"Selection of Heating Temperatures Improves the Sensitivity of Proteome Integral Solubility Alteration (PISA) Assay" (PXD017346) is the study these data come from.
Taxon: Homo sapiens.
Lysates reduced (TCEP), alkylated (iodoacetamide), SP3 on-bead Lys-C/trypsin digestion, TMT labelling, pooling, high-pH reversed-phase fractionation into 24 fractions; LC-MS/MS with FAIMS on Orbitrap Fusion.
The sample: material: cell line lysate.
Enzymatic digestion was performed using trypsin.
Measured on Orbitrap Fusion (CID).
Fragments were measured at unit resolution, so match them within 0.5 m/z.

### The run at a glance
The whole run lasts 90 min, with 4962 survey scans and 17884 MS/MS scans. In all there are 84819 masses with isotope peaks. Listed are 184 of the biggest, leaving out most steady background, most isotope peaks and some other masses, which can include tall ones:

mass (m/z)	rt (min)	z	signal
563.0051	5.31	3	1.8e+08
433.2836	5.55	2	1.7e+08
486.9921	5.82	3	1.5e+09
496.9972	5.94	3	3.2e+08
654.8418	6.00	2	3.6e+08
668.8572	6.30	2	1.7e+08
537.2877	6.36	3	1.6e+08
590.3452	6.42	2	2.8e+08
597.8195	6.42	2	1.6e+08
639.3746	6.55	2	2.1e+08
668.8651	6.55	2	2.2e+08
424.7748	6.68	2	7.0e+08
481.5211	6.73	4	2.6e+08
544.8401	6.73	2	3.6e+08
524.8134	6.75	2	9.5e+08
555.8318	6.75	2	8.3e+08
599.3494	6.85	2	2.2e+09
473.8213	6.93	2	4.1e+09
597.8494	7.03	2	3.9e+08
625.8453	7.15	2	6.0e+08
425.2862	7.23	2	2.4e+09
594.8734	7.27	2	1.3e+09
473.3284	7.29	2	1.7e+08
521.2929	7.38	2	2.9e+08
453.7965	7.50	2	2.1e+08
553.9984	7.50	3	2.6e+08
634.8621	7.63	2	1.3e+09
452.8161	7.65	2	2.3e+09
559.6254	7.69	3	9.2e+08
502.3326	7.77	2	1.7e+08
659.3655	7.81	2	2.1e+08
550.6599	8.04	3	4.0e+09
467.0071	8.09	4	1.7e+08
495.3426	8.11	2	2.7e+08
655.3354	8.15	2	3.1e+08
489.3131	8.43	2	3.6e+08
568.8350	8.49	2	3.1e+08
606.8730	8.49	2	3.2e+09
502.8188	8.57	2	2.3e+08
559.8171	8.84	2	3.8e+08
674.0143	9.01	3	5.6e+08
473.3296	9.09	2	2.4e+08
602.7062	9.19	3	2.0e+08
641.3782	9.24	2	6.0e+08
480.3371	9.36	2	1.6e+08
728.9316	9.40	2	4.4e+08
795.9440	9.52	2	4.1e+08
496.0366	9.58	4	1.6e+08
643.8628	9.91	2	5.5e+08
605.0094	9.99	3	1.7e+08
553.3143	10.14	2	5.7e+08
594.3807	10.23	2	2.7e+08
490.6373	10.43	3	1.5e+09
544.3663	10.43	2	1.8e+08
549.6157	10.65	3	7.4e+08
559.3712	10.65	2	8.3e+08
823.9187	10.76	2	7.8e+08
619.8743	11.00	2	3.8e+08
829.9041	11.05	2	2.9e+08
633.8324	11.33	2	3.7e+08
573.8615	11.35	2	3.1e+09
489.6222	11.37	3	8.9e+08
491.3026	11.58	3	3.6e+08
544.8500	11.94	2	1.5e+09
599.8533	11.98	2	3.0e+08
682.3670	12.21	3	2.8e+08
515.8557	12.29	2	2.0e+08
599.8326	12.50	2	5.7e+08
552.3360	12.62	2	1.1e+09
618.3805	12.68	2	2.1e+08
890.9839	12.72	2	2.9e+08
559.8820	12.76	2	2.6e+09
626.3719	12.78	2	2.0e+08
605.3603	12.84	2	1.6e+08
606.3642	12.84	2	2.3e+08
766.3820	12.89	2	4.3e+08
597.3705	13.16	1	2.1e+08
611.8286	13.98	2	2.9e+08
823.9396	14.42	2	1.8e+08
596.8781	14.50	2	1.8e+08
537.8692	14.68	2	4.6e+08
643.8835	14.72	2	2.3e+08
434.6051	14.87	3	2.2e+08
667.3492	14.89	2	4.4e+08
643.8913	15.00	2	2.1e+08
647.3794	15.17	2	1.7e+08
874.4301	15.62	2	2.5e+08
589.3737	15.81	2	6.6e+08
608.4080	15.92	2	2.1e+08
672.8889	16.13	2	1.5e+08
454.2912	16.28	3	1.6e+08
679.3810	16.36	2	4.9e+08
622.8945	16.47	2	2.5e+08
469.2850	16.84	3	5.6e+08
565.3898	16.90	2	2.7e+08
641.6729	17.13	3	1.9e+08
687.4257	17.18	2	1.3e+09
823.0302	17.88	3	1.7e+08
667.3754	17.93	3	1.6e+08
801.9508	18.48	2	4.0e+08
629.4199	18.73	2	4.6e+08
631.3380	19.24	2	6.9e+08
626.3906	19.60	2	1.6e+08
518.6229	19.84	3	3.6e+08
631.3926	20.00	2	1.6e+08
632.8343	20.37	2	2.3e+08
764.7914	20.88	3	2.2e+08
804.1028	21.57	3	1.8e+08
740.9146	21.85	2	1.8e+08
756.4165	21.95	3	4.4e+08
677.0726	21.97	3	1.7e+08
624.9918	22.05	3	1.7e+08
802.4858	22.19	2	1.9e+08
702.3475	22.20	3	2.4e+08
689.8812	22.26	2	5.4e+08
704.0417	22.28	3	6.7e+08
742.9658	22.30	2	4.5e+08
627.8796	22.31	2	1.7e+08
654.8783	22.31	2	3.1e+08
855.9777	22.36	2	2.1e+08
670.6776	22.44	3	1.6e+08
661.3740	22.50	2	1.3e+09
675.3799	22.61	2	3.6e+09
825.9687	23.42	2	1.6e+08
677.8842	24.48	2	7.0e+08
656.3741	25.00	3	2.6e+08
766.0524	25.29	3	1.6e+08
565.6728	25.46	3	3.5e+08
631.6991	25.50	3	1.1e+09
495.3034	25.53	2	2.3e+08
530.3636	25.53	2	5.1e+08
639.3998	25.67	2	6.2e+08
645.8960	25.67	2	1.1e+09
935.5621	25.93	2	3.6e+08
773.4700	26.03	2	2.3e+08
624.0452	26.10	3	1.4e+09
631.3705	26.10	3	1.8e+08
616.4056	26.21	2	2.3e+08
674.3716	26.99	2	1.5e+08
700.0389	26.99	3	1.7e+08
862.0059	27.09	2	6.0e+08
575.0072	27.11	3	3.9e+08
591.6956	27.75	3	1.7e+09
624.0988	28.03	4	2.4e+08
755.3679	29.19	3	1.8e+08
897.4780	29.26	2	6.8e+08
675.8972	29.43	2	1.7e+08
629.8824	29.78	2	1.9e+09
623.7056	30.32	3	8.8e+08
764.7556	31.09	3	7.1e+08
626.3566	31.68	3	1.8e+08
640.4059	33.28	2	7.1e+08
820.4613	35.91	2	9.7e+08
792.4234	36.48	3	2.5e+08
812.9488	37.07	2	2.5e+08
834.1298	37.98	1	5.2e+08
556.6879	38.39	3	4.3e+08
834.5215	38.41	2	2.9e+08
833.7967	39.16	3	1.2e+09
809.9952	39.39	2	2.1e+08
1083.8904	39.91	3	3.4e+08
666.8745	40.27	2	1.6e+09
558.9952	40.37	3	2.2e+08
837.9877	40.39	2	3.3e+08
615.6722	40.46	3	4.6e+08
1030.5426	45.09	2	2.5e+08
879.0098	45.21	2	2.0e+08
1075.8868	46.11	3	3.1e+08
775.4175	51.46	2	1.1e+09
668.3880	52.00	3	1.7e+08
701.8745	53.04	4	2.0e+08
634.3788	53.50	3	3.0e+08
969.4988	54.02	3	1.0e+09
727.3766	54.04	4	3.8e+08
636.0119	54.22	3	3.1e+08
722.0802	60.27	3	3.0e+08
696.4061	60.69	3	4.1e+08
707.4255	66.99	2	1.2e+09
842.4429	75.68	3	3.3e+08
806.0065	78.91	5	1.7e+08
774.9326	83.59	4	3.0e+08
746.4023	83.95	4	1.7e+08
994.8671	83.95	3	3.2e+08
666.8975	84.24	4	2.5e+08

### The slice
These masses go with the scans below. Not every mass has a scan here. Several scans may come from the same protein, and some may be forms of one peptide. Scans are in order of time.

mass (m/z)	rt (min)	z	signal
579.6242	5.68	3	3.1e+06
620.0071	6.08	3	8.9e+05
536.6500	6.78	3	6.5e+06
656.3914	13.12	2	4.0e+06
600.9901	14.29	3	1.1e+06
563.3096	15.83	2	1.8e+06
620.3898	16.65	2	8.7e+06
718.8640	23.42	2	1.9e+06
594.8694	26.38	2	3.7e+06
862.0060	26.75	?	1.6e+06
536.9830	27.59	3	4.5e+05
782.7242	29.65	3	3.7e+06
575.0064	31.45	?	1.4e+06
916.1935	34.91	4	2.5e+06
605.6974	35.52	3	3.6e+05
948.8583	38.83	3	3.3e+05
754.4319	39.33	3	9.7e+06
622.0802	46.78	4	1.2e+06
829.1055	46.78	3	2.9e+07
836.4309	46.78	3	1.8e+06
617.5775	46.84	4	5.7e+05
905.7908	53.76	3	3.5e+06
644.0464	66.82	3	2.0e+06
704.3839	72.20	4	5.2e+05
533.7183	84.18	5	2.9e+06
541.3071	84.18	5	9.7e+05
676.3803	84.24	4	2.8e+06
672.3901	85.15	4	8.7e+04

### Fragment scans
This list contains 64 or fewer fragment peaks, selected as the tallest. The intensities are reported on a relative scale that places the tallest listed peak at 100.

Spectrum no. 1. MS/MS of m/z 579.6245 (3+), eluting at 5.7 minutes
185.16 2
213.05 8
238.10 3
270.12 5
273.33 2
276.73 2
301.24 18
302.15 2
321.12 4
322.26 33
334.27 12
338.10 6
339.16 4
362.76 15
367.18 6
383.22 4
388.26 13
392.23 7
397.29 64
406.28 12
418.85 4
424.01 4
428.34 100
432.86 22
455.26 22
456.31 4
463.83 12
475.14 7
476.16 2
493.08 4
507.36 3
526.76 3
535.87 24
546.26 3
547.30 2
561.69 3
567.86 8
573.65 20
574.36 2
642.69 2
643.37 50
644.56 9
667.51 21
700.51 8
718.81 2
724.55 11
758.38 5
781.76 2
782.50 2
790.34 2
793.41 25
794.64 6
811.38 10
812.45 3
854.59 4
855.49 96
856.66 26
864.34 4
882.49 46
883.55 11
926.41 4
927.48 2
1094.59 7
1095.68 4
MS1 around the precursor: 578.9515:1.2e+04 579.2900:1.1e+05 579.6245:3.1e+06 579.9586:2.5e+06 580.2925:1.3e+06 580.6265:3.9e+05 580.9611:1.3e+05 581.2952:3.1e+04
Ranking:
1. [+229.1629]-APGPDGSAPDPAHYR [confident]
From: ER degradation-enhancing alpha-mannosidase-like protein 2 (EDEM2, Q9BV94)
Identified fragments: a1 at 273.33, b1 at 301.24, y2-NH3 at 321.12, y5^2+ at 322.26, b5^2+ at 334.27, y2 at 338.10, b6^2+ at 362.76, b7-H2O^2+ at 397.29, b7^2+ at 406.28, y7^2+ or y12^3+ at 428.34, b8-H2O^2+ at 432.86, b3 at 455.26, b3 isotope at 456.31, y8^2+ at 463.83, y3 at 475.14, y3 isotope at 476.16, y9^2+ at 507.36, y10^2+ at 535.87, y4 at 546.26, precursor-H2O^3+ at 573.65, y5 at 643.37, y5 isotope at 644.56, b5 at 667.51, b13^2+ at 700.51, b6 at 724.55, y6 at 758.38, b7-H2O at 793.41, b7 at 811.38, b7 isotope at 812.45, y7 at 855.49, y7 isotope at 856.66, b8 at 882.49, b8 isotope at 883.55, y8 at 926.41, y8 isotope at 927.48, b10 at 1094.59, b10 isotope at 1095.68

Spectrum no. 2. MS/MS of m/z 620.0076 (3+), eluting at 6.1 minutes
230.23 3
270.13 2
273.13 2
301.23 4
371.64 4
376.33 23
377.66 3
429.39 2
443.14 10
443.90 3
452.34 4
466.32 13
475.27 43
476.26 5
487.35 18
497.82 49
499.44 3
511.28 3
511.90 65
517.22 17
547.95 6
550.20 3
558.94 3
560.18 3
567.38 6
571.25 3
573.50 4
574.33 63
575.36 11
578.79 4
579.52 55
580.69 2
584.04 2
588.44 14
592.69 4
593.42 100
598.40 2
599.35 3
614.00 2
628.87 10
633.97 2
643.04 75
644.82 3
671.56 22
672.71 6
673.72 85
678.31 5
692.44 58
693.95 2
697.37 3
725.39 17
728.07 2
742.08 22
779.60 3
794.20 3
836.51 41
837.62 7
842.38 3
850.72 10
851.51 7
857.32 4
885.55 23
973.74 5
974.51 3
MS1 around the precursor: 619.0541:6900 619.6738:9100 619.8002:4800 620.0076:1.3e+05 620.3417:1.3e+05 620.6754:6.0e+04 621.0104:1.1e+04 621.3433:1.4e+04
Ranking:
1. [+229.1629]-ASEAHC[+57.0215]HYVVVK[+229.1629] [confident]
From: Peroxisomal acyl-coenzyme A oxidase 1 (ACOX1, Q15067)
Identified fragments: a1 at 273.13, b1 at 301.23, y1 at 376.33, b6^2+ at 443.14, y2 at 475.27, y2 isotope at 476.26, y6^2+ at 487.35, b7^2+ at 511.90, b3 at 517.22, y7^2+ at 567.38, y3 at 574.33, y3 isotope at 575.36, b4 at 588.44, b8^2+ at 593.42, b9^2+ at 643.04, y9^2+ at 671.56, y4 at 673.72, b10^2+ at 692.44, b5 at 725.39, b11^2+ at 742.08, y11^2+ at 779.60, y5 at 836.51, y5 isotope at 837.62, b6 at 885.55, y6 at 973.74

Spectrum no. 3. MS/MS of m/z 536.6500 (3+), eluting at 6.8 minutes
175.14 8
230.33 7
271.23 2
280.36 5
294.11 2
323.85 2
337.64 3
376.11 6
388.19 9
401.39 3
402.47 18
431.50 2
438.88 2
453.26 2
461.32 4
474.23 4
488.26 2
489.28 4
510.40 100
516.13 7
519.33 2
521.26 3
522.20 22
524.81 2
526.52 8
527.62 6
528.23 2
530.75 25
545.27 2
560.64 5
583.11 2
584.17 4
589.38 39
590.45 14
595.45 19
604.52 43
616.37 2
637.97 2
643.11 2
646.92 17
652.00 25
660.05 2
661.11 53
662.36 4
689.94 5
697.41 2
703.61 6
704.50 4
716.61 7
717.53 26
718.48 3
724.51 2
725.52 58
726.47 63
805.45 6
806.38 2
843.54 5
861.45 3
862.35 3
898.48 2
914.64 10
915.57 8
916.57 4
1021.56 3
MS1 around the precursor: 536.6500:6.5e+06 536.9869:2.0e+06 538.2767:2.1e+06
Ranking:
1. [+229.1629]-K[+229.1629]SETDTSLIR [confident]
From: T-complex protein 1 subunit zeta (CCT6A, P40227)
Identified fragments: y1 at 175.14, y3 at 401.39, b3^2+ at 402.47, y4 at 488.26, b5^2+ at 510.40, precursor-H2O^3+ at 530.75, y5 at 589.38, y5 isotope at 590.45, b7-H2O^2+ at 595.45, b7^2+ at 604.52, b8-H2O^2+ at 652.00, b8^2+ at 661.11, b9^2+ at 717.53, y7 at 805.45, y7 isotope at 806.38, y9 at 1021.56

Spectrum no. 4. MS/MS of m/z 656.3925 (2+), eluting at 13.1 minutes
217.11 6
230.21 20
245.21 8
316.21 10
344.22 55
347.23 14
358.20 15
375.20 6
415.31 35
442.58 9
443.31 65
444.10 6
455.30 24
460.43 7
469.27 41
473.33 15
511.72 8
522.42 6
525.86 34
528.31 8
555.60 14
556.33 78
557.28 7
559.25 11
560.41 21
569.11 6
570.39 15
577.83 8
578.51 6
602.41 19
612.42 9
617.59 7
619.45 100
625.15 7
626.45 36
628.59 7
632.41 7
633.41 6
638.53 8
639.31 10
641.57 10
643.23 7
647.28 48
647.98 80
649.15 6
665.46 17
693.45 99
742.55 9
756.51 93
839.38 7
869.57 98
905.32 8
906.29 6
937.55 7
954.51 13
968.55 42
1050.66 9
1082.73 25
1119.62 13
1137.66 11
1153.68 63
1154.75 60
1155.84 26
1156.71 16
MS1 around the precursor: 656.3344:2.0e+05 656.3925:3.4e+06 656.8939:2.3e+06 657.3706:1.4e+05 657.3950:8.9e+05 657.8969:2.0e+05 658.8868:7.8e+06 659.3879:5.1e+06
Ranking:
1. [+229.1629]-NVIHPFLSR [confident]
From: Valine--tRNA ligase (VARS1, P26640)
Identified fragments: y2-NH3 at 245.21, a1 at 316.21, b1 at 344.22, b4^2+ at 347.23, y3-NH3 at 358.20, y3 at 375.20, a2 at 415.31, b2 at 443.31, b6^2+ at 469.27, y4 at 522.42, b7^2+ at 525.86, a3 at 528.31, b3 at 556.33, b3 isotope at 557.28, y5-NH3 at 602.41, y5 at 619.45, precursor-H2O^2+ at 647.28, a4 at 665.46, b4 at 693.45, y6 at 756.51, y7 at 869.57, b6 at 937.55, y8 at 968.55, b7 at 1050.66, b8-H2O at 1119.62, b8 at 1137.66

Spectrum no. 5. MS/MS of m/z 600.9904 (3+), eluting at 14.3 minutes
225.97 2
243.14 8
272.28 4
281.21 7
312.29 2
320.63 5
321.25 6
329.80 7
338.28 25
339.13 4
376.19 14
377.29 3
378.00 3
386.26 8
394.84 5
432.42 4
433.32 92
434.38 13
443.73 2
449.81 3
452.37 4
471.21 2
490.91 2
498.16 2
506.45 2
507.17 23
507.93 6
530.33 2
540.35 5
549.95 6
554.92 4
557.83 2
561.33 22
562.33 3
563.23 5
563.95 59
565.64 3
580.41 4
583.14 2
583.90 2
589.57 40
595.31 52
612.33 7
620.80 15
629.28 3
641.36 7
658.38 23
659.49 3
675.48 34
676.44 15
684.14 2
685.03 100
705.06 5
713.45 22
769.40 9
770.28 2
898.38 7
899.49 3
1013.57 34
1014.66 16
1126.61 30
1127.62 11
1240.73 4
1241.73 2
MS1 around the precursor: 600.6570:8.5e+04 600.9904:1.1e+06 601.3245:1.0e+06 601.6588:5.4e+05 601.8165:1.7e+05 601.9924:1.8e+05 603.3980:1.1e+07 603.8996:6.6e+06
Ranking:
1. [+229.1629]-YFTQEDINQGK[+229.1629] [confident]
From: Isoform 2 of Extracellular matrix organizing protein FRAS1 (FRAS1, Q86XX4-2) (or a close relative)
Identified fragments: y3^2+ at 281.21, y4^2+ at 338.28, y1 at 376.19, y1 isotope at 377.29, y5^2+ at 394.84, y2 at 433.32, y2 isotope at 434.38, b5^2+ at 449.81, y6^2+ at 452.37, b6^2+ at 507.17, b2 at 540.35, b7-H2O^2+ at 554.92, y3 at 561.33, y3 isotope at 562.33, b7^2+ at 563.95, precursor-H2O^3+ at 595.31, b8^2+ at 620.80, b3 at 641.36, y4-NH3 at 658.38, y4-NH3 isotope at 659.49, y4 at 675.48, y4 isotope at 676.44, b9^2+ at 685.03, b10^2+ at 713.45, b4 at 769.40, b4 isotope at 770.28, b5 at 898.38, b5 isotope at 899.49, b6 at 1013.57, b6 isotope at 1014.66, b7 at 1126.61, b7 isotope at 1127.62, b8 at 1240.73, b8 isotope at 1241.73

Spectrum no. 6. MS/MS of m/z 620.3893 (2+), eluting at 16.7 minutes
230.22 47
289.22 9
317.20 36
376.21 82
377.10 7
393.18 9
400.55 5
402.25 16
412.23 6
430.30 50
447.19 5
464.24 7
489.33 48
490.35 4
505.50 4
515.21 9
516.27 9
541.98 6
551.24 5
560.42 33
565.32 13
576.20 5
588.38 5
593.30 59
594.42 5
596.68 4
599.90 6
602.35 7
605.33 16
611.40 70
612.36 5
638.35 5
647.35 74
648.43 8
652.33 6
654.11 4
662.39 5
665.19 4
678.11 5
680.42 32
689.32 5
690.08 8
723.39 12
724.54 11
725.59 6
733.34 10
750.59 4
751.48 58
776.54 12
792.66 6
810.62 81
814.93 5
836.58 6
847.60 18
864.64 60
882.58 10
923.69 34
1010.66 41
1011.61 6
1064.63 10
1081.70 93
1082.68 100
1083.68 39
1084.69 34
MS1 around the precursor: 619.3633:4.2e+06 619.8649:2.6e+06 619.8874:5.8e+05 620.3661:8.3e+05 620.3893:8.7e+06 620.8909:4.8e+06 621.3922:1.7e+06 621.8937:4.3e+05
Ranking:
1. [+229.1629]-YASSLLK[+229.1629] [confident]
From: Segment polarity protein dishevelled homolog DVL-1 (DVL1, O14640) (or a close relative)
Identified fragments: y1 at 376.21, y1 isotope at 377.10, b1 at 393.18, b2 at 464.24, y2 at 489.33, y2 isotope at 490.35, b3 at 551.24, y3 at 602.35, precursor-H2O^2+ at 611.40, b4 at 638.35, b5 at 751.48, y5 at 776.54, a6 at 836.58, y6 at 847.60, b6 at 864.64

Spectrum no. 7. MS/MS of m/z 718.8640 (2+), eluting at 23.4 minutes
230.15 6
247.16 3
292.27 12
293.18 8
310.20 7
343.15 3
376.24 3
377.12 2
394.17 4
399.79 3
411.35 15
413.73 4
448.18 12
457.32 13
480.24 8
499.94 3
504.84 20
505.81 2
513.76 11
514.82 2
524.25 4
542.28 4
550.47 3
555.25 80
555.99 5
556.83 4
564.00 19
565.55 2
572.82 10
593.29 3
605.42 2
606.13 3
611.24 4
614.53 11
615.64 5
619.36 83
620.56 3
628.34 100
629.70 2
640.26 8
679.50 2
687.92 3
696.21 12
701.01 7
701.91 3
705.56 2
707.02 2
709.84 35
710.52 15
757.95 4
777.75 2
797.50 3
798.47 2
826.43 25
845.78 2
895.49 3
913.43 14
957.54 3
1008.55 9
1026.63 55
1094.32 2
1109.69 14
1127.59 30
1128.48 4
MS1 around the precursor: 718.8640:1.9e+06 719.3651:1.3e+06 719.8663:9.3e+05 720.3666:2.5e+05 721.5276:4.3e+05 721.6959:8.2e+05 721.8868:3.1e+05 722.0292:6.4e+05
Ranking:
1. [+229.1629]-LHC[+57.0215]WSLTQY [confident]
From: Glycogenin-1 (GYG1, P46976)
Identified fragments: y2-H2O at 292.27, y2 at 310.20, b1 at 343.15, y3-NH3 at 394.17, y3 at 411.35, b5^2+ at 457.32, b2 at 480.24, b6^2+ at 513.76, y4 at 524.25, y5-H2O at 593.29, y5 at 611.24, b8^2+ at 628.34, b3 at 640.26, precursor-H2O^2+ at 709.84, y6 at 797.50, b4 at 826.43, b5-H2O at 895.49, b5 at 913.43, y7 at 957.54, b6-H2O at 1008.55, b6 at 1026.63, b7-H2O at 1109.69, b7 at 1127.59, b7 isotope at 1128.48

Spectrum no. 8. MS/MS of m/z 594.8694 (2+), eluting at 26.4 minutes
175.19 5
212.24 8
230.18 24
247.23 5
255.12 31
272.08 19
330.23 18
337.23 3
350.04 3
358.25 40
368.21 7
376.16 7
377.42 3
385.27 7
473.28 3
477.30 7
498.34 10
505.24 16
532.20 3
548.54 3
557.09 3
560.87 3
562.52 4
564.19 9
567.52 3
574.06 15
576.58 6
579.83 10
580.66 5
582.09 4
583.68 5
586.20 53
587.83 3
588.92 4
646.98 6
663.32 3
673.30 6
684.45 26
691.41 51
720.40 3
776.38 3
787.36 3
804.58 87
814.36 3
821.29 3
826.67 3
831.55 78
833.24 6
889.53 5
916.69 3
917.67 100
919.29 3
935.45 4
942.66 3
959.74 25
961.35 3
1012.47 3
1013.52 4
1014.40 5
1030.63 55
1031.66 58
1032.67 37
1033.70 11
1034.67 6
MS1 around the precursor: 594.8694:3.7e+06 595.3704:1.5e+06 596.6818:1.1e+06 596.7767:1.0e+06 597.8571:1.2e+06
Ranking:
1. [+229.1629]-QFSVLLPR [confident]
From: S-methyl-5'-thioadenosine phosphorylase (MTAP, Q13126)
Identified fragments: y1 at 175.19, y2-NH3 at 255.12, y2 at 272.08, a1 at 330.23, b1 at 358.25, y3-NH3 at 368.21, y3 at 385.27, a2 at 477.30, y4 at 498.34, b2 at 505.24, precursor-H2O^2+ at 586.20, y6 at 684.45, b4 at 691.41, b5 at 804.58, y7 at 831.55, b6 at 917.67

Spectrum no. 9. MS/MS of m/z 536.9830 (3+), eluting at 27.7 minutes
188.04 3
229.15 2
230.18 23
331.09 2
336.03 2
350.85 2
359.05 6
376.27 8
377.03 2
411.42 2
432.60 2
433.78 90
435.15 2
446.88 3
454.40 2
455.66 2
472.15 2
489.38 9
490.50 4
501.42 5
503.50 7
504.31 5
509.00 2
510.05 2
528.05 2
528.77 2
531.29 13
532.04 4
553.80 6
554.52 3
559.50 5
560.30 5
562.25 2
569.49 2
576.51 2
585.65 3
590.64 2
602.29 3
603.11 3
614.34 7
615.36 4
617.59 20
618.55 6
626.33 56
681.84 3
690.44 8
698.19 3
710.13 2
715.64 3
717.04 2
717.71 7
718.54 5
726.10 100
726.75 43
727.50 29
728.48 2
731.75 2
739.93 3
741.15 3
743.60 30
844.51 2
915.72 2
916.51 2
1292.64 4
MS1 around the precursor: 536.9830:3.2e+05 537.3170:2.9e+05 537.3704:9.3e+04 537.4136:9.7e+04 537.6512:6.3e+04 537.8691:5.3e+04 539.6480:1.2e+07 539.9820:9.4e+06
Ranking:
1. [+229.1629]-EAALEAAVLNK[+229.1629] and a sodium ion in place of a proton (+21.982 Da), position not fixed by the fragments [probable]
2. [+229.1629]-C[+57.0215]GSK[+229.1629]DNIK[+229.1629] [unlikely]
From: Constitutive coactivator of PPAR-gamma-like protein 1 (FAM120A, Q9NZB2)
Identified fragments for the first candidate: y1 at 376.27, b7^2+ at 454.40, y7-H2O^2+ at 489.38, b3 at 501.42, precursor-H2O^3+ at 531.29, y9^2+ at 590.64, b4 at 614.34, b10^2+ or y10-NH3^2+ at 617.59, y10^2+ at 626.33, y6 at 844.51

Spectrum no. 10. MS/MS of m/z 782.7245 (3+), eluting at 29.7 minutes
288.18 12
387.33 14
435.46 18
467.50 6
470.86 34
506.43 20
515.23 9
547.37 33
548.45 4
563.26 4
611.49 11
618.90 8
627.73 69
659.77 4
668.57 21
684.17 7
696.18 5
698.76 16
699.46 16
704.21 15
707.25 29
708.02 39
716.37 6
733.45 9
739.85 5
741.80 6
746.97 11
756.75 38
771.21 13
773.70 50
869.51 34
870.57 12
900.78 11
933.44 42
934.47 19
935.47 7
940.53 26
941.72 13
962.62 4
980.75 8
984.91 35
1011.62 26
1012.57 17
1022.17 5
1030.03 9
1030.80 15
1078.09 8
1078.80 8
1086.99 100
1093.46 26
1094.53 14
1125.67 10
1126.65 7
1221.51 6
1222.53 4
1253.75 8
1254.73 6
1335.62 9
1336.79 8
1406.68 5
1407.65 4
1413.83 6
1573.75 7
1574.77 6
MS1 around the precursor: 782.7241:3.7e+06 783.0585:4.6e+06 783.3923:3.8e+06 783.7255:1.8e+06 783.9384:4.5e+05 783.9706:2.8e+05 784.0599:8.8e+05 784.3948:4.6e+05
Ranking:
1. [+229.1629]-GEVLQIAANQC[+57.0215]C[+57.0215]PEC[+57.0215]VLR [confident]
From: Isoform 2 of Extracellular matrix organizing protein FRAS1 (FRAS1, Q86XX4-2) (or a close relative)
Identified fragments: y2 at 288.18, y3 at 387.33, b6^2+ at 435.46, y7^2+ at 467.50, b7^2+ at 470.86, b8^2+ at 506.43, b3 at 515.23, y4 at 547.37, y4 isotope at 548.45, b9^2+ at 563.26, y9^2+ at 611.49, b10^2+ at 627.73, y10^2+ at 668.57, y11^2+ at 704.21, b11^2+ at 707.25, b6 at 869.51, b6 isotope at 870.57, b14^2+ at 900.78, y7 at 933.44, y7 isotope at 934.47, b7 at 940.53, b7 isotope at 941.72, b15^2+ at 980.75, b8 at 1011.62, b8 isotope at 1012.57, b16^2+ at 1030.03, y17^2+ at 1030.80, b17^2+ at 1086.99, y8 at 1093.46, y8 isotope at 1094.53, b9 at 1125.67, b9 isotope at 1126.65, y9 at 1221.51, y9 isotope at 1222.53, b10 at 1253.75, b10 isotope at 1254.73, y10 at 1335.62, y10 isotope at 1336.79, y11 at 1406.68, y11 isotope at 1407.65, b11 at 1413.83, b12 at 1573.75, b12 isotope at 1574.77

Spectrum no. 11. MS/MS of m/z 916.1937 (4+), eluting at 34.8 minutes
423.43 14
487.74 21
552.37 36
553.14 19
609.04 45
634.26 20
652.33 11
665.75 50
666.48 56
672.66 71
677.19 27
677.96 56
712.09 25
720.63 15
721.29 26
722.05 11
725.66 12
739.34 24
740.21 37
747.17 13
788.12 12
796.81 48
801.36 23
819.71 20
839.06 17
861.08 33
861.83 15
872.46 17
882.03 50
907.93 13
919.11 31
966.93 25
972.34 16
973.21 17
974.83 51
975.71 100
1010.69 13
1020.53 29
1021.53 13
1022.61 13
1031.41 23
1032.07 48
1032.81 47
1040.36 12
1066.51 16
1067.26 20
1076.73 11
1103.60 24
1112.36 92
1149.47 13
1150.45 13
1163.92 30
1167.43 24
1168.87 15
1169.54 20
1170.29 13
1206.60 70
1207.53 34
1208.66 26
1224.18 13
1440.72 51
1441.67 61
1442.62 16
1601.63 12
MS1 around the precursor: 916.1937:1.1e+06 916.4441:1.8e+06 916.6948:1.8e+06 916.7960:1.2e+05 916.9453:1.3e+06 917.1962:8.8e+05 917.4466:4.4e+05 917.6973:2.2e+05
Ranking:
1. [+229.1629]-K[+229.1629]EEEELNFNEDILC[+57.0215]PHGELC[+57.0215]ISENER [confident]
From: Ubiquitin carboxyl-terminal hydrolase 48 (USP48, Q86UV5)
Identified fragments: b3^2+ at 423.43, b4^2+ at 487.74, b5^2+ at 552.37, b6^2+ at 609.04, y5 at 634.26, y11^2+ at 672.66, y6 at 747.17, b9^2+ at 796.81, b16^3+ at 819.71, b10^2+ at 861.08, b4 or b12^2+ at 974.83, y8 at 1020.53, y8 isotope at 1021.53, b13^2+ at 1031.41, b5 at 1103.60, y9 at 1149.47, y10 at 1206.60, y10 isotope at 1207.53, y12 at 1440.72

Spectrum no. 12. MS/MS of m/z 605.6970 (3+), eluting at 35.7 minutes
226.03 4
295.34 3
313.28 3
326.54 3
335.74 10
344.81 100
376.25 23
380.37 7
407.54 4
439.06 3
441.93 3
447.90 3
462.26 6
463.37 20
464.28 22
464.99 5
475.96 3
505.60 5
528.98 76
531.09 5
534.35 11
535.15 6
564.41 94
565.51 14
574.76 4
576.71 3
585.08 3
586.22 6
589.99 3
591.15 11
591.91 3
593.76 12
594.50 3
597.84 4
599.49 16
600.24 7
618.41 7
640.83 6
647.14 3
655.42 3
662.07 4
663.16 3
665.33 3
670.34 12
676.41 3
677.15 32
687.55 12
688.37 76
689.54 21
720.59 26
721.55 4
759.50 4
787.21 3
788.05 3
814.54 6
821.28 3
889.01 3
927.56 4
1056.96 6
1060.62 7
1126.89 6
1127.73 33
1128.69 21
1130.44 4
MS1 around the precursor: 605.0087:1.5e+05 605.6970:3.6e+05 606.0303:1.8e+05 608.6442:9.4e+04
Ranking:
1. [+229.1629]-IFQPVIEAPGASK[+229.1629] [confident]
From: Death-inducer obliterator 1 (DIDO1, Q9BTC0)
Identified fragments: y5^2+ at 344.81, y1 at 376.25, y6^2+ at 380.37, a2 at 462.26, y2 at 463.37, b6^2+ at 464.28, b7^2+ at 528.98, y3 at 534.35, b8^2+ at 564.41, y4 or y10-NH3^2+ at 591.15, y10^2+ at 599.49, b3 at 618.41, y5-H2O at 670.34, b11^2+ at 677.15, a4 at 687.55, y5 at 688.37, y5 isotope at 689.54, b12^2+ at 720.59, y6 at 759.50, b5 at 814.54, b6 at 927.56, b8 at 1127.73, b8 isotope at 1128.69

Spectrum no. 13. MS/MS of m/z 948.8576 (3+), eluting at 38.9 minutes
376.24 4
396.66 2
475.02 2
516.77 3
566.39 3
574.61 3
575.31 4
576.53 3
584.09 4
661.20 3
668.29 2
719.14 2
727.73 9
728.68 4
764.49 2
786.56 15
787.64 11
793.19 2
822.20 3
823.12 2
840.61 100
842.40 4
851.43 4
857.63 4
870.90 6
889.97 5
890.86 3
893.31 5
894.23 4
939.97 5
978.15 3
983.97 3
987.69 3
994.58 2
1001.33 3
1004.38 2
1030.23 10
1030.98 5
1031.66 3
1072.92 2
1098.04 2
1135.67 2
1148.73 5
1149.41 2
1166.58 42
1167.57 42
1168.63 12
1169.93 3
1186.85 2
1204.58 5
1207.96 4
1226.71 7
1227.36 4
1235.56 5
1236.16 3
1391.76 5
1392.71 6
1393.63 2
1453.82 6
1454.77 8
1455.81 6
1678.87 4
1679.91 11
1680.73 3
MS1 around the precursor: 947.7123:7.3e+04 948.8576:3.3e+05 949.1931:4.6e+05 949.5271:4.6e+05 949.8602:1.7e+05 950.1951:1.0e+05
Ranking:
1. [+229.1629]-TSSSSLTSSVPGAPQLEEAPLTVK[+229.1629] [probable]
From: Segment polarity protein dishevelled homolog DVL-1 (DVL1, O14640)
Identified fragments: y1 at 376.24, y11^2+ at 727.73, y5 at 786.56, y6 at 857.63, b7 at 893.31, b18^2+ at 994.58, b19^2+ at 1030.23, b10 at 1166.58, b13 at 1391.76, y11 at 1453.82, y14 at 1678.87

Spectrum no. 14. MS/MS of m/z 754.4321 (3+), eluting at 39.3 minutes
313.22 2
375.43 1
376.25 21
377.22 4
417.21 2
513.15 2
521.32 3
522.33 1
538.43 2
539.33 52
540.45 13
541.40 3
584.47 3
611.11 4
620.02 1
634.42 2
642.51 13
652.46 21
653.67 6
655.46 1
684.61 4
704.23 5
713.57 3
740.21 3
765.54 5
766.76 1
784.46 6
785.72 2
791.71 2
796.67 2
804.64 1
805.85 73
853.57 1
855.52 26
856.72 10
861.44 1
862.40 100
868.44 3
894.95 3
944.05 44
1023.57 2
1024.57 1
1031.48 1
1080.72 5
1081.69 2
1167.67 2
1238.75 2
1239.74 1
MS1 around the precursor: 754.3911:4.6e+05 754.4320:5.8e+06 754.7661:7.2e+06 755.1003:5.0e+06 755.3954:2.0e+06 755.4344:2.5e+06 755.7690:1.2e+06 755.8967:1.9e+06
Ranking:
1. [+229.1629]-ILQAEAPGASAEEIIYK[+229.1629] [confident]
From: Isoform 2 of Extracellular matrix organizing protein FRAS1 (FRAS1, Q86XX4-2) (or a close relative)
Identified fragments: y1 at 376.25, y1 isotope at 377.22, y2-H2O at 521.32, y2-H2O isotope at 522.33, y2 at 539.33, y2 isotope at 540.45, b3 at 584.47, y3-H2O at 634.42, y3 at 652.46, b4 at 655.46, b12^2+ at 684.61, y4 at 765.54, b5 at 784.46, b14^2+ at 805.85, b6 at 855.52, b6 isotope at 856.72, b15^2+ at 862.40, y6 at 1023.57, y6 isotope at 1024.57, b9 at 1080.72, b9 isotope at 1081.69, b10 at 1167.67, b11 at 1238.75, b11 isotope at 1239.74

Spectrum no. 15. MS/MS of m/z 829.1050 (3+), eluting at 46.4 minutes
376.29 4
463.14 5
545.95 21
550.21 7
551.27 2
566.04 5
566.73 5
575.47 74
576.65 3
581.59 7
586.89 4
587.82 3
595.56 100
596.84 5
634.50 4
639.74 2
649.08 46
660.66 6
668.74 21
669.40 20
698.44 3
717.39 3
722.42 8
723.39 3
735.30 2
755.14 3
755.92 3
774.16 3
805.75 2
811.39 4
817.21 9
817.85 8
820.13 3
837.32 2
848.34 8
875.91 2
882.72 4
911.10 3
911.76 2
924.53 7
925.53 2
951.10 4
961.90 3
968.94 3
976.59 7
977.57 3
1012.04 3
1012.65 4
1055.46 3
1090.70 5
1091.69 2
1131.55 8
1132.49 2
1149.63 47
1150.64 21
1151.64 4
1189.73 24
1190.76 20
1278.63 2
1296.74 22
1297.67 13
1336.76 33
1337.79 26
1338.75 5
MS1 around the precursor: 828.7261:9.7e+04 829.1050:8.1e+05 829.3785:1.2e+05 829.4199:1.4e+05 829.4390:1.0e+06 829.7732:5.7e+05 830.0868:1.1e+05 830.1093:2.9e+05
Ranking:
1. [+229.1629]-IGSFTIQNVFPQSDGDSSK[+229.1629] [confident]
From: Heat shock 70 kDa protein 4L (HSPA4L, O95757)
Identified fragments: y1 at 376.29, b8^2+ at 545.95, y9^2+ at 575.47, b9^2+ at 595.56, b4 at 634.50, y10^2+ at 649.08, b10^2+ at 668.74, y11^2+ at 698.44, y5 at 722.42, y5 isotope at 723.39, y14^2+ at 875.91, b15^2+ at 911.10, y7 at 924.53, y7 isotope at 925.53, b7 at 976.59, b7 isotope at 977.57, b17^2+ at 1012.04, b8 at 1090.70, b8 isotope at 1091.69, y9-H2O at 1131.55, y9-H2O isotope at 1132.49, y9 at 1149.63, y9 isotope at 1150.64, b9 at 1189.73, b9 isotope at 1190.76, y10-H2O at 1278.63, y10 at 1296.74, y10 isotope at 1297.67, b10 at 1336.76, b10 isotope at 1337.79

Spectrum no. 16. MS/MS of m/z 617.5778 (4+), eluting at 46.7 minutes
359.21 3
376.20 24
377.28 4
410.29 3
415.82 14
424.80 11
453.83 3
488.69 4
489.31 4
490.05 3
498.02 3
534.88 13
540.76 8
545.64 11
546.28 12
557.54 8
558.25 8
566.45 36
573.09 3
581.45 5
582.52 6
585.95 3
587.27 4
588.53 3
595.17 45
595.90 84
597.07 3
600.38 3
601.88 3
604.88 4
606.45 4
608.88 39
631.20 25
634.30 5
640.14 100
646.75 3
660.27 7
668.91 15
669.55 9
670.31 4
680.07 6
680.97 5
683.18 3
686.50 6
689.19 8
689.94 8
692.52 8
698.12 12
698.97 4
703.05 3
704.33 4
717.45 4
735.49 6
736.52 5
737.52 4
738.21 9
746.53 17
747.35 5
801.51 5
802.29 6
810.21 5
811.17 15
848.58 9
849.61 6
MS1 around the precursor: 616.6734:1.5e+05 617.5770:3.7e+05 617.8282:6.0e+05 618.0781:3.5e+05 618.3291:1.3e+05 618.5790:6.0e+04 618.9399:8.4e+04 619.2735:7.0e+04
Ranking:
1. [+229.1629]-IGSFTIQNVFPQSDGDS[-18.0106]SK[+229.1629] [unlikely]
2. [+229.1629]-IGSFTIQNVFPQSDGDSS[-18.0106]K[+229.1629] [unlikely]
3. [+229.1629]-IGSFTIQNVFPQSDGD[-18.0106]SSK[+229.1629] [unlikely]
4. [+229.1629]-IGSFTIQNVFPQSD[-18.0106]GDSSK[+229.1629] [unlikely]
From: Heat shock 70 kDa protein 4L (HSPA4L, O95757)
Identified fragments for the first candidate: y1 at 376.20, y1 isotope at 377.28, y9^2+ at 566.45, b9^2+ at 595.17, b4 at 634.30, y10^2+ at 640.14, b10^2+ at 668.91, y11^2+ at 689.19, y5 at 704.33, b5 at 735.49, y12^2+ at 746.53, b6 at 848.58, b6 isotope at 849.61

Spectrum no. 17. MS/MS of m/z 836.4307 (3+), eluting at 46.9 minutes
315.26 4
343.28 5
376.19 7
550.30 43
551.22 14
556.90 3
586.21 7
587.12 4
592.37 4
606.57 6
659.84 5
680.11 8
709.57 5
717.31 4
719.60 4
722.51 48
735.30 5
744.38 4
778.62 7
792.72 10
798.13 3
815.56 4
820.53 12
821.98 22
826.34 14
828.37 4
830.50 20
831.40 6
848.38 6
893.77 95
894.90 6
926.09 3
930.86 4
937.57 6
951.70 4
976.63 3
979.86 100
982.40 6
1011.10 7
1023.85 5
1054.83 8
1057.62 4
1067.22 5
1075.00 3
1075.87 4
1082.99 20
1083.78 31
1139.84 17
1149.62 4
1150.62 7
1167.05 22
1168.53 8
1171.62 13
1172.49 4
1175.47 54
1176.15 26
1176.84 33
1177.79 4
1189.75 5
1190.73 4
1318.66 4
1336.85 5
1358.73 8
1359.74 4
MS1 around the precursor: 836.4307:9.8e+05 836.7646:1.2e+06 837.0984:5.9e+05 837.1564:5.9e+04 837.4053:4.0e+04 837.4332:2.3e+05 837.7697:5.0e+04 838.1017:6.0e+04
Relative to scan 15, this peptide measures about 21.98 Da heavier. Shared peaks include that scan's b7, b9, b10, y1 and y5. Moved by the same mass, divided by the ion's charge: scan 15's y9 to 1171.62, y10 to 1318.66, y11^2+ to 709.57.
Ranking:
1. [+229.1629]-IGSFTIQNVFPQSDGDSSK[+229.1629] with a sodium ion in place of a proton (+21.982 Da); the site is not settled [probable]
From: Heat shock 70 kDa protein 4L (HSPA4L, O95757)
Identified fragments: a1 at 315.26, b1 at 343.28, y1 at 376.19, y3 at 550.30, y3 isotope at 551.22, y11^2+ at 709.57, y5 at 722.51, b5 at 735.30, a6 at 820.53, b6 at 848.38, b14^2+ at 893.77, y15^2+ at 937.57, b7 at 976.63, b16^2+ at 979.86, y16^2+ at 1011.10, y17^2+ at 1054.83, y18^2+ at 1082.99, y9 at 1171.62, y9 isotope at 1172.49, b9 at 1189.75, b9 isotope at 1190.73, y10 at 1318.66, b10 at 1336.85

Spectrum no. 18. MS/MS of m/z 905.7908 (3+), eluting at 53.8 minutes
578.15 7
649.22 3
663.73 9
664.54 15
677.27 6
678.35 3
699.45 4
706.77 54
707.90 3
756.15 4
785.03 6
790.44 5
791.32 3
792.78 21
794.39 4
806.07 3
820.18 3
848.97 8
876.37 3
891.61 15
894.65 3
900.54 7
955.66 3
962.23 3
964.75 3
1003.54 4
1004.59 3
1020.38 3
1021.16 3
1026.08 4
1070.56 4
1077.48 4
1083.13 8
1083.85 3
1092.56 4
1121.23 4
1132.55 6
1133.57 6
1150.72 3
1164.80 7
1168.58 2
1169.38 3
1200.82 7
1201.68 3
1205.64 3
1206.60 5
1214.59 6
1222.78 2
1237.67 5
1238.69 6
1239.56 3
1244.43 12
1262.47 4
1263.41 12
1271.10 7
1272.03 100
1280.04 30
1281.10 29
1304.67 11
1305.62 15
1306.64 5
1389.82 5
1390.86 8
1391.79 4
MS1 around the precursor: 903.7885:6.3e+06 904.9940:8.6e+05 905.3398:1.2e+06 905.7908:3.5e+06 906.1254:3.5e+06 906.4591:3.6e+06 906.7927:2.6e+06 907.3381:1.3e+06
Ranking:
1. [+229.1629]-SC[+57.0215]TVLNVEGDALGAGLLQNYVDR, carrying a sodium ion in place of a proton (+21.982 Da) at an undetermined site [possible]
From: Neutral amino acid transporter B(0) (SLC1A5, Q15758), if the peptide is right
Identified fragments: b3 at 578.15, b10^2+ at 663.73, b4 at 677.27, b4 isotope at 678.35, b5 at 790.44, b5 isotope at 791.32, y15^2+ at 792.78, y6 at 794.39, y9 at 1077.48, b8 at 1132.55, y11 at 1205.64, y13 at 1389.82

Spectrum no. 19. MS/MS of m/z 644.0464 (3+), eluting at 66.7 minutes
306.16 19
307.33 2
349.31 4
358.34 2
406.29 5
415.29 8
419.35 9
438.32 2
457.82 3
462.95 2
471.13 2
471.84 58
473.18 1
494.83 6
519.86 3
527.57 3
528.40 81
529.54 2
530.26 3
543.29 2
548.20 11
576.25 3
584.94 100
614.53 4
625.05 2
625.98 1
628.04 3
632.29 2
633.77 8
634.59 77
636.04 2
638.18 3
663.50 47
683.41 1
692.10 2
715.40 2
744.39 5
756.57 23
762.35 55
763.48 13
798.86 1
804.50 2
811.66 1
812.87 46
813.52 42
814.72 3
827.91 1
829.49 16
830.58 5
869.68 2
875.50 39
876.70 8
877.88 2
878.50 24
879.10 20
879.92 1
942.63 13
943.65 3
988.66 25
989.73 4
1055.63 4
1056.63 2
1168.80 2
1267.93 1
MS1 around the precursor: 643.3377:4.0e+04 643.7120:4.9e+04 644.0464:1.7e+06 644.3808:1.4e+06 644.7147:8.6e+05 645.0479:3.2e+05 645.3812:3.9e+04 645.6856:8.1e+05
Ranking:
1. [+229.1629]-TVIATNILLVDEIMR [confident]
From: T-complex protein 1 subunit zeta (CCT6A, P40227) (or a close relative)
Identified fragments: y2 at 306.16, y3 at 419.35, y7^2+ at 438.32, b7^2+ at 471.84, y8^2+ at 494.83, b8^2+ at 528.40, y4-H2O at 530.26, b3 at 543.29, y4 at 548.20, b9^2+ at 584.94, b4 at 614.53, b10^2+ at 634.59, precursor-H2O^3+ at 638.18, y5 at 663.50, b11^2+ at 692.10, b5 at 715.40, y6-H2O at 744.39, b12^2+ at 756.57, y6 at 762.35, y6 isotope at 763.48, b13^2+ at 812.87, b6 at 829.49, b6 isotope at 830.58, b14-H2O^2+ at 869.68, y7 at 875.50, y7 isotope at 876.70, b14^2+ at 878.50, b7 at 942.63, b7 isotope at 943.65, y8 at 988.66, y8 isotope at 989.73, b8 at 1055.63, b8 isotope at 1056.63, b9 at 1168.80, b10 at 1267.93

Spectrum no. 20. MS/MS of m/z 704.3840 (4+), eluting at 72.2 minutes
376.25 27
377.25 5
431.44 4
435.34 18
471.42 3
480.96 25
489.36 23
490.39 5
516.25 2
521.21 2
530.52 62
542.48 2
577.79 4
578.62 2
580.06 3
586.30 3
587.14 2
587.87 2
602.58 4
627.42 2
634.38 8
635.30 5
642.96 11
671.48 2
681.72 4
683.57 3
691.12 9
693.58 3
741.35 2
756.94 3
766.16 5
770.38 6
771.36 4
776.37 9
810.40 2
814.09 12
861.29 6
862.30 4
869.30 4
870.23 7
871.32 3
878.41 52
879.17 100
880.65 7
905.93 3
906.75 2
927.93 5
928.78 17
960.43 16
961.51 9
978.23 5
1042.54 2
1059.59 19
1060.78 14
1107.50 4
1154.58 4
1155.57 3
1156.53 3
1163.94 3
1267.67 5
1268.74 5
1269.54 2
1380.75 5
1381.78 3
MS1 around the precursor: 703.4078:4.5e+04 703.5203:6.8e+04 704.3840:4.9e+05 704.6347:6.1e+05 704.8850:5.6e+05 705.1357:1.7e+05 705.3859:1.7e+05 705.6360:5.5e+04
Ranking:
1. [+229.1629]-AIDDGC[+57.0215]VVPGAGAVEVAMAEALIK[+229.1629] [probable]
From: T-complex protein 1 subunit zeta (CCT6A, P40227)
Identified fragments: y1 at 376.25, y1 isotope at 377.25, y2-H2O at 471.42, b7^2+ at 480.96, y2 at 489.36, y2 isotope at 490.39, b8^2+ at 530.52, y9^2+ at 587.87, y3 at 602.58, b11^2+ at 642.96, b12^2+ at 671.48, y13^2+ at 766.16, b6 at 861.29, b6 isotope at 862.30, y16^2+ at 878.41, b17^2+ at 905.93, y17^2+ at 927.93, b7 at 960.43, b7 isotope at 961.51, b8 at 1059.59, b8 isotope at 1060.78, b22-H2O^2+ at 1154.58

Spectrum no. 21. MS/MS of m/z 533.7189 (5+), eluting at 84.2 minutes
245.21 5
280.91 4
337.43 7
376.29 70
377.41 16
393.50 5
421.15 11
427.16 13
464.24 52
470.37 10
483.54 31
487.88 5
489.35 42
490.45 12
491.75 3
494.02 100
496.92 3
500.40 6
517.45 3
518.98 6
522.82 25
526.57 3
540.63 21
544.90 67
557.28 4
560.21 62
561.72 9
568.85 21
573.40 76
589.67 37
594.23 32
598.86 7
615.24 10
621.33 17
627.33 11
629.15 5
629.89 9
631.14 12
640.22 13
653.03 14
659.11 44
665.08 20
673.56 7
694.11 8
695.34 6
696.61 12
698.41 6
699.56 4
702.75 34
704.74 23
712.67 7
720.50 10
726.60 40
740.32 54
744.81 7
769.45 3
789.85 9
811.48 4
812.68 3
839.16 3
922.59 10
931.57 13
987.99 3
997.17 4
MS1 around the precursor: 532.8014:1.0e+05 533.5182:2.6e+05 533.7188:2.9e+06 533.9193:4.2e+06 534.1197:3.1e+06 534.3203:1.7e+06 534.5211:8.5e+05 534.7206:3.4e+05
Ranking:
1. [+229.1629]-VHAELADVLTEAVVDSILAIK[+229.1629] [confident]
From: T-complex protein 1 subunit zeta (CCT6A, P40227)
Identified fragments: y2^2+ at 245.21, y3^2+ at 280.91, y4^2+ at 337.43, y1 at 376.29, y1 isotope at 377.41, b7^2+ at 483.54, y2 at 489.35, y2 isotope at 490.45, y3 at 560.21, b9^2+ at 589.67, y10^2+ at 629.89, b10-H2O^2+ at 631.14, b10^2+ at 640.22, y4 at 673.56, y11^2+ at 694.11, b11^2+ at 704.74, b12^2+ at 740.32, y5-NH3 at 769.45, b13^2+ at 789.85, b14^2+ at 839.16

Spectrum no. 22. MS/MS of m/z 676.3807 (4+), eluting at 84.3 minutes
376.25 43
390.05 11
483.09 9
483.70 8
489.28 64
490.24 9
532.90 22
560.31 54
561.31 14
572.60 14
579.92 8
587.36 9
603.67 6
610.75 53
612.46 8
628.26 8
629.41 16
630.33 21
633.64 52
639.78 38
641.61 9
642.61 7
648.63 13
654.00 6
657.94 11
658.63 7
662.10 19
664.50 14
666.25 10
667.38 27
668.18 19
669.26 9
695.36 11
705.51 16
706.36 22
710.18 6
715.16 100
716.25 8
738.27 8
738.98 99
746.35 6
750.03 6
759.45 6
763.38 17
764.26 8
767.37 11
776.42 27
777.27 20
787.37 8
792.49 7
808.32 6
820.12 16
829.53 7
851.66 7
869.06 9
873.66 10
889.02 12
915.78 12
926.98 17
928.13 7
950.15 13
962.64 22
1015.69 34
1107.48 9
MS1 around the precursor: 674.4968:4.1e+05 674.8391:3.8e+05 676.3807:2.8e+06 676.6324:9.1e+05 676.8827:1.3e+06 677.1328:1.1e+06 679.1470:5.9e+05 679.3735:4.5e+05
Relative to scan 21, this peptide measures about 37.94 Da heavier. Shared peaks include scan 21's b10^2+, y1, y2, y3 and y10^2+. Shifted by that mass, divided by the ion's charge: that scan's b13^2+ to 808.32.
Ranking:
1. [+229.1629]-VHAELADVLTEAVVDSILAIK[+229.1629], carrying a calcium ion in place of two protons (+37.947 Da) at an undetermined site [probable]
From: T-complex protein 1 subunit zeta (CCT6A, P40227)
Identified fragments: y1 at 376.25, y2 at 489.28, y2 isotope at 490.24, b8^2+ at 532.90, y3 at 560.31, y3 isotope at 561.31, y10^2+ at 629.41, b10^2+ at 639.78, b4 at 666.25, b12-H2O^2+ at 750.03, y12^2+ at 763.38, b13^2+ at 808.32, y13^2+ at 820.12, y6 at 873.66, b15^2+ at 915.78, y15^2+ at 926.98, b16-H2O^2+ at 950.15, y16^2+ at 962.64, b17^2+ at 1015.69, b19^2+ at 1107.48

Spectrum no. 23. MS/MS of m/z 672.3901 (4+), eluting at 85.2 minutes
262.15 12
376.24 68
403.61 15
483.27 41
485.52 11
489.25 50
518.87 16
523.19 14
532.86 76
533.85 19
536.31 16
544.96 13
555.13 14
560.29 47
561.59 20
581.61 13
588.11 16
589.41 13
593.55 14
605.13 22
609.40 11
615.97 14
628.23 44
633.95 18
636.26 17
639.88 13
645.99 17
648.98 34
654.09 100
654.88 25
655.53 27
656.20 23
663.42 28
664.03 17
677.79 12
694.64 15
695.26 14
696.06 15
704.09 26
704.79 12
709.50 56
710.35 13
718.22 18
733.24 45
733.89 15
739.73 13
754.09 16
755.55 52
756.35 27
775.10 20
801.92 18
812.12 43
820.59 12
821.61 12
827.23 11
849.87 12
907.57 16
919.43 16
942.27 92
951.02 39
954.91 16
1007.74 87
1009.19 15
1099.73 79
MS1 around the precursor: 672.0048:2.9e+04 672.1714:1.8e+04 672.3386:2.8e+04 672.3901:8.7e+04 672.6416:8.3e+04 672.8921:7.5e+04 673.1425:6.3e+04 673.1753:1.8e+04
Relative to scan 21, the neutral mass is about 21.97 Da heavier. The peaks in common include that scan's b7^2+, b9^2+, b10^2+, y1, y2 and y3.
Ranking:
1. [+229.1629]-VHAELADVLTEAVVDSILAIK[+229.1629], carrying a sodium ion in place of a proton (+21.982 Da) at an undetermined site [probable]
From: T-complex protein 1 subunit zeta (CCT6A, P40227)
Identified fragments: y1 at 376.24, b7^2+ at 483.27, y2 at 489.25, b8^2+ at 532.86, y3 at 560.29, b9^2+ at 589.41, b10^2+ at 639.88, y11^2+ or b11^2+ at 704.79, b12^2+ at 739.73, y12^2+ at 755.55, y13^2+ at 812.12, b15^2+ at 907.57, y15^2+ at 919.43, b16^2+ at 951.02, y16^2+ at 954.91, b17^2+ at 1007.74, b19^2+ at 1099.73

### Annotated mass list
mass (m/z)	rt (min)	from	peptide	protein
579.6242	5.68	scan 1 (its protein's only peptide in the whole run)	[+229.1629]-APGPDGSAPDPAHYR	EDEM2 (rests on one peptide)
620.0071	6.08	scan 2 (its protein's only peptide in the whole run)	[+229.1629]-ASEAHC[+57.0215]HYVVVK[+229.1629]	ACOX1 (rests on one peptide)
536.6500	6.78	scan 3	[+229.1629]-K[+229.1629]SETDTSLIR	CCT6A
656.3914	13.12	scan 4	[+229.1629]-NVIHPFLSR	VARS1
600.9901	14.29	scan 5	[+229.1629]-YFTQEDINQGK[+229.1629]	FRAS1 (or a close relative)
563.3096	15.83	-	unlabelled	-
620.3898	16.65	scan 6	[+229.1629]-YASSLLK[+229.1629]	DVL1 (or a close relative)
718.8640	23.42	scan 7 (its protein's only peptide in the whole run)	[+229.1629]-LHC[+57.0215]WSLTQY	GYG1 (rests on one peptide)
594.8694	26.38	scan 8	[+229.1629]-QFSVLLPR	MTAP
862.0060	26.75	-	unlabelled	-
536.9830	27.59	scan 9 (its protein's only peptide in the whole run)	[+229.1629]-EAALEAAVLNK[+229.1629] with a sodium ion in place of a proton (+21.982 Da) (unlocalised)	FAM120A (rests on one peptide)
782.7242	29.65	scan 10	[+229.1629]-GEVLQIAANQC[+57.0215]C[+57.0215]PEC[+57.0215]VLR	FRAS1 (or a close relative)
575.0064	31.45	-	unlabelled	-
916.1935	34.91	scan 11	[+229.1629]-K[+229.1629]EEEELNFNEDILC[+57.0215]PHGELC[+57.0215]ISENER	USP48
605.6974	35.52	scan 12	[+229.1629]-IFQPVIEAPGASK[+229.1629]	DIDO1
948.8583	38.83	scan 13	[+229.1629]-TSSSSLTSSVPGAPQLEEAPLTVK[+229.1629]	DVL1
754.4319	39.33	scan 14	[+229.1629]-ILQAEAPGASAEEIIYK[+229.1629]	FRAS1 (or a close relative)
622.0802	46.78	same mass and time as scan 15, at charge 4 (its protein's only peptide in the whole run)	[+229.1629]-IGSFTIQNVFPQSDGDSSK[+229.1629]	HSPA4L (rests on one peptide)
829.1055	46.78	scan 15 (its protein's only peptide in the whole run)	[+229.1629]-IGSFTIQNVFPQSDGDSSK[+229.1629]	HSPA4L (rests on one peptide)
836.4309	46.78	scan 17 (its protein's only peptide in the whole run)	[+229.1629]-IGSFTIQNVFPQSDGDSSK[+229.1629] plus a sodium ion in place of a proton (+21.982 Da), site not determined	HSPA4L (rests on one peptide)
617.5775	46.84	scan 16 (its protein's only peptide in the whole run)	[+229.1629]-IGSFTIQNVFPQSDGDS[-18.0106]SK[+229.1629] (site uncertain)	HSPA4L (rests on one peptide)
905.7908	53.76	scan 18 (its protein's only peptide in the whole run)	[+229.1629]-SC[+57.0215]TVLNVEGDALGAGLLQNYVDR with a sodium ion in place of a proton (+21.982 Da) (unlocalised) (only a guess)	SLC1A5, if the peptide is right (rests on one peptide)
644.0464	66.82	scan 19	[+229.1629]-TVIATNILLVDEIMR	CCT6A (or a close relative)
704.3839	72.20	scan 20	[+229.1629]-AIDDGC[+57.0215]VVPGAGAVEVAMAEALIK[+229.1629]	CCT6A
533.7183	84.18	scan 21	[+229.1629]-VHAELADVLTEAVVDSILAIK[+229.1629]	CCT6A
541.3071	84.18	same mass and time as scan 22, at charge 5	[+229.1629]-VHAELADVLTEAVVDSILAIK[+229.1629] + a calcium ion in place of two protons (+37.947 Da) (site open)	CCT6A
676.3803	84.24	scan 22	[+229.1629]-VHAELADVLTEAVVDSILAIK[+229.1629], carrying a calcium ion in place of two protons (+37.947 Da) at an undetermined site	CCT6A
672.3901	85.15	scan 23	[+229.1629]-VHAELADVLTEAVVDSILAIK[+229.1629] with a sodium ion in place of a proton (+21.982 Da); the site is not settled	CCT6A

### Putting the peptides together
- Scans 3, 19, 20, 21, 22 and 23: 4 peptides of T-complex protein 1 subunit zeta (CCT6A, P40227). These scans cover residues 160-180, 199-208, 401-424 and 509-523 of its 531 residues. 1 of the peptides could also come from a close relative.
- Scans 5, 10 and 14: 3 peptides of Isoform 2 of Extracellular matrix organizing protein FRAS1 (FRAS1, Q86XX4-2). These scans cover residues 73-90, 1352-1368 and 1528-1538 of its 4012 residues. Each could also come from a close relative.
- Scans 6 and 13: 2 peptides of Segment polarity protein dishevelled homolog DVL-1 (DVL1, O14640). These scans cover residues 389-412 and 470-476 of its 695 residues. 1 of the peptides could also come from a close relative.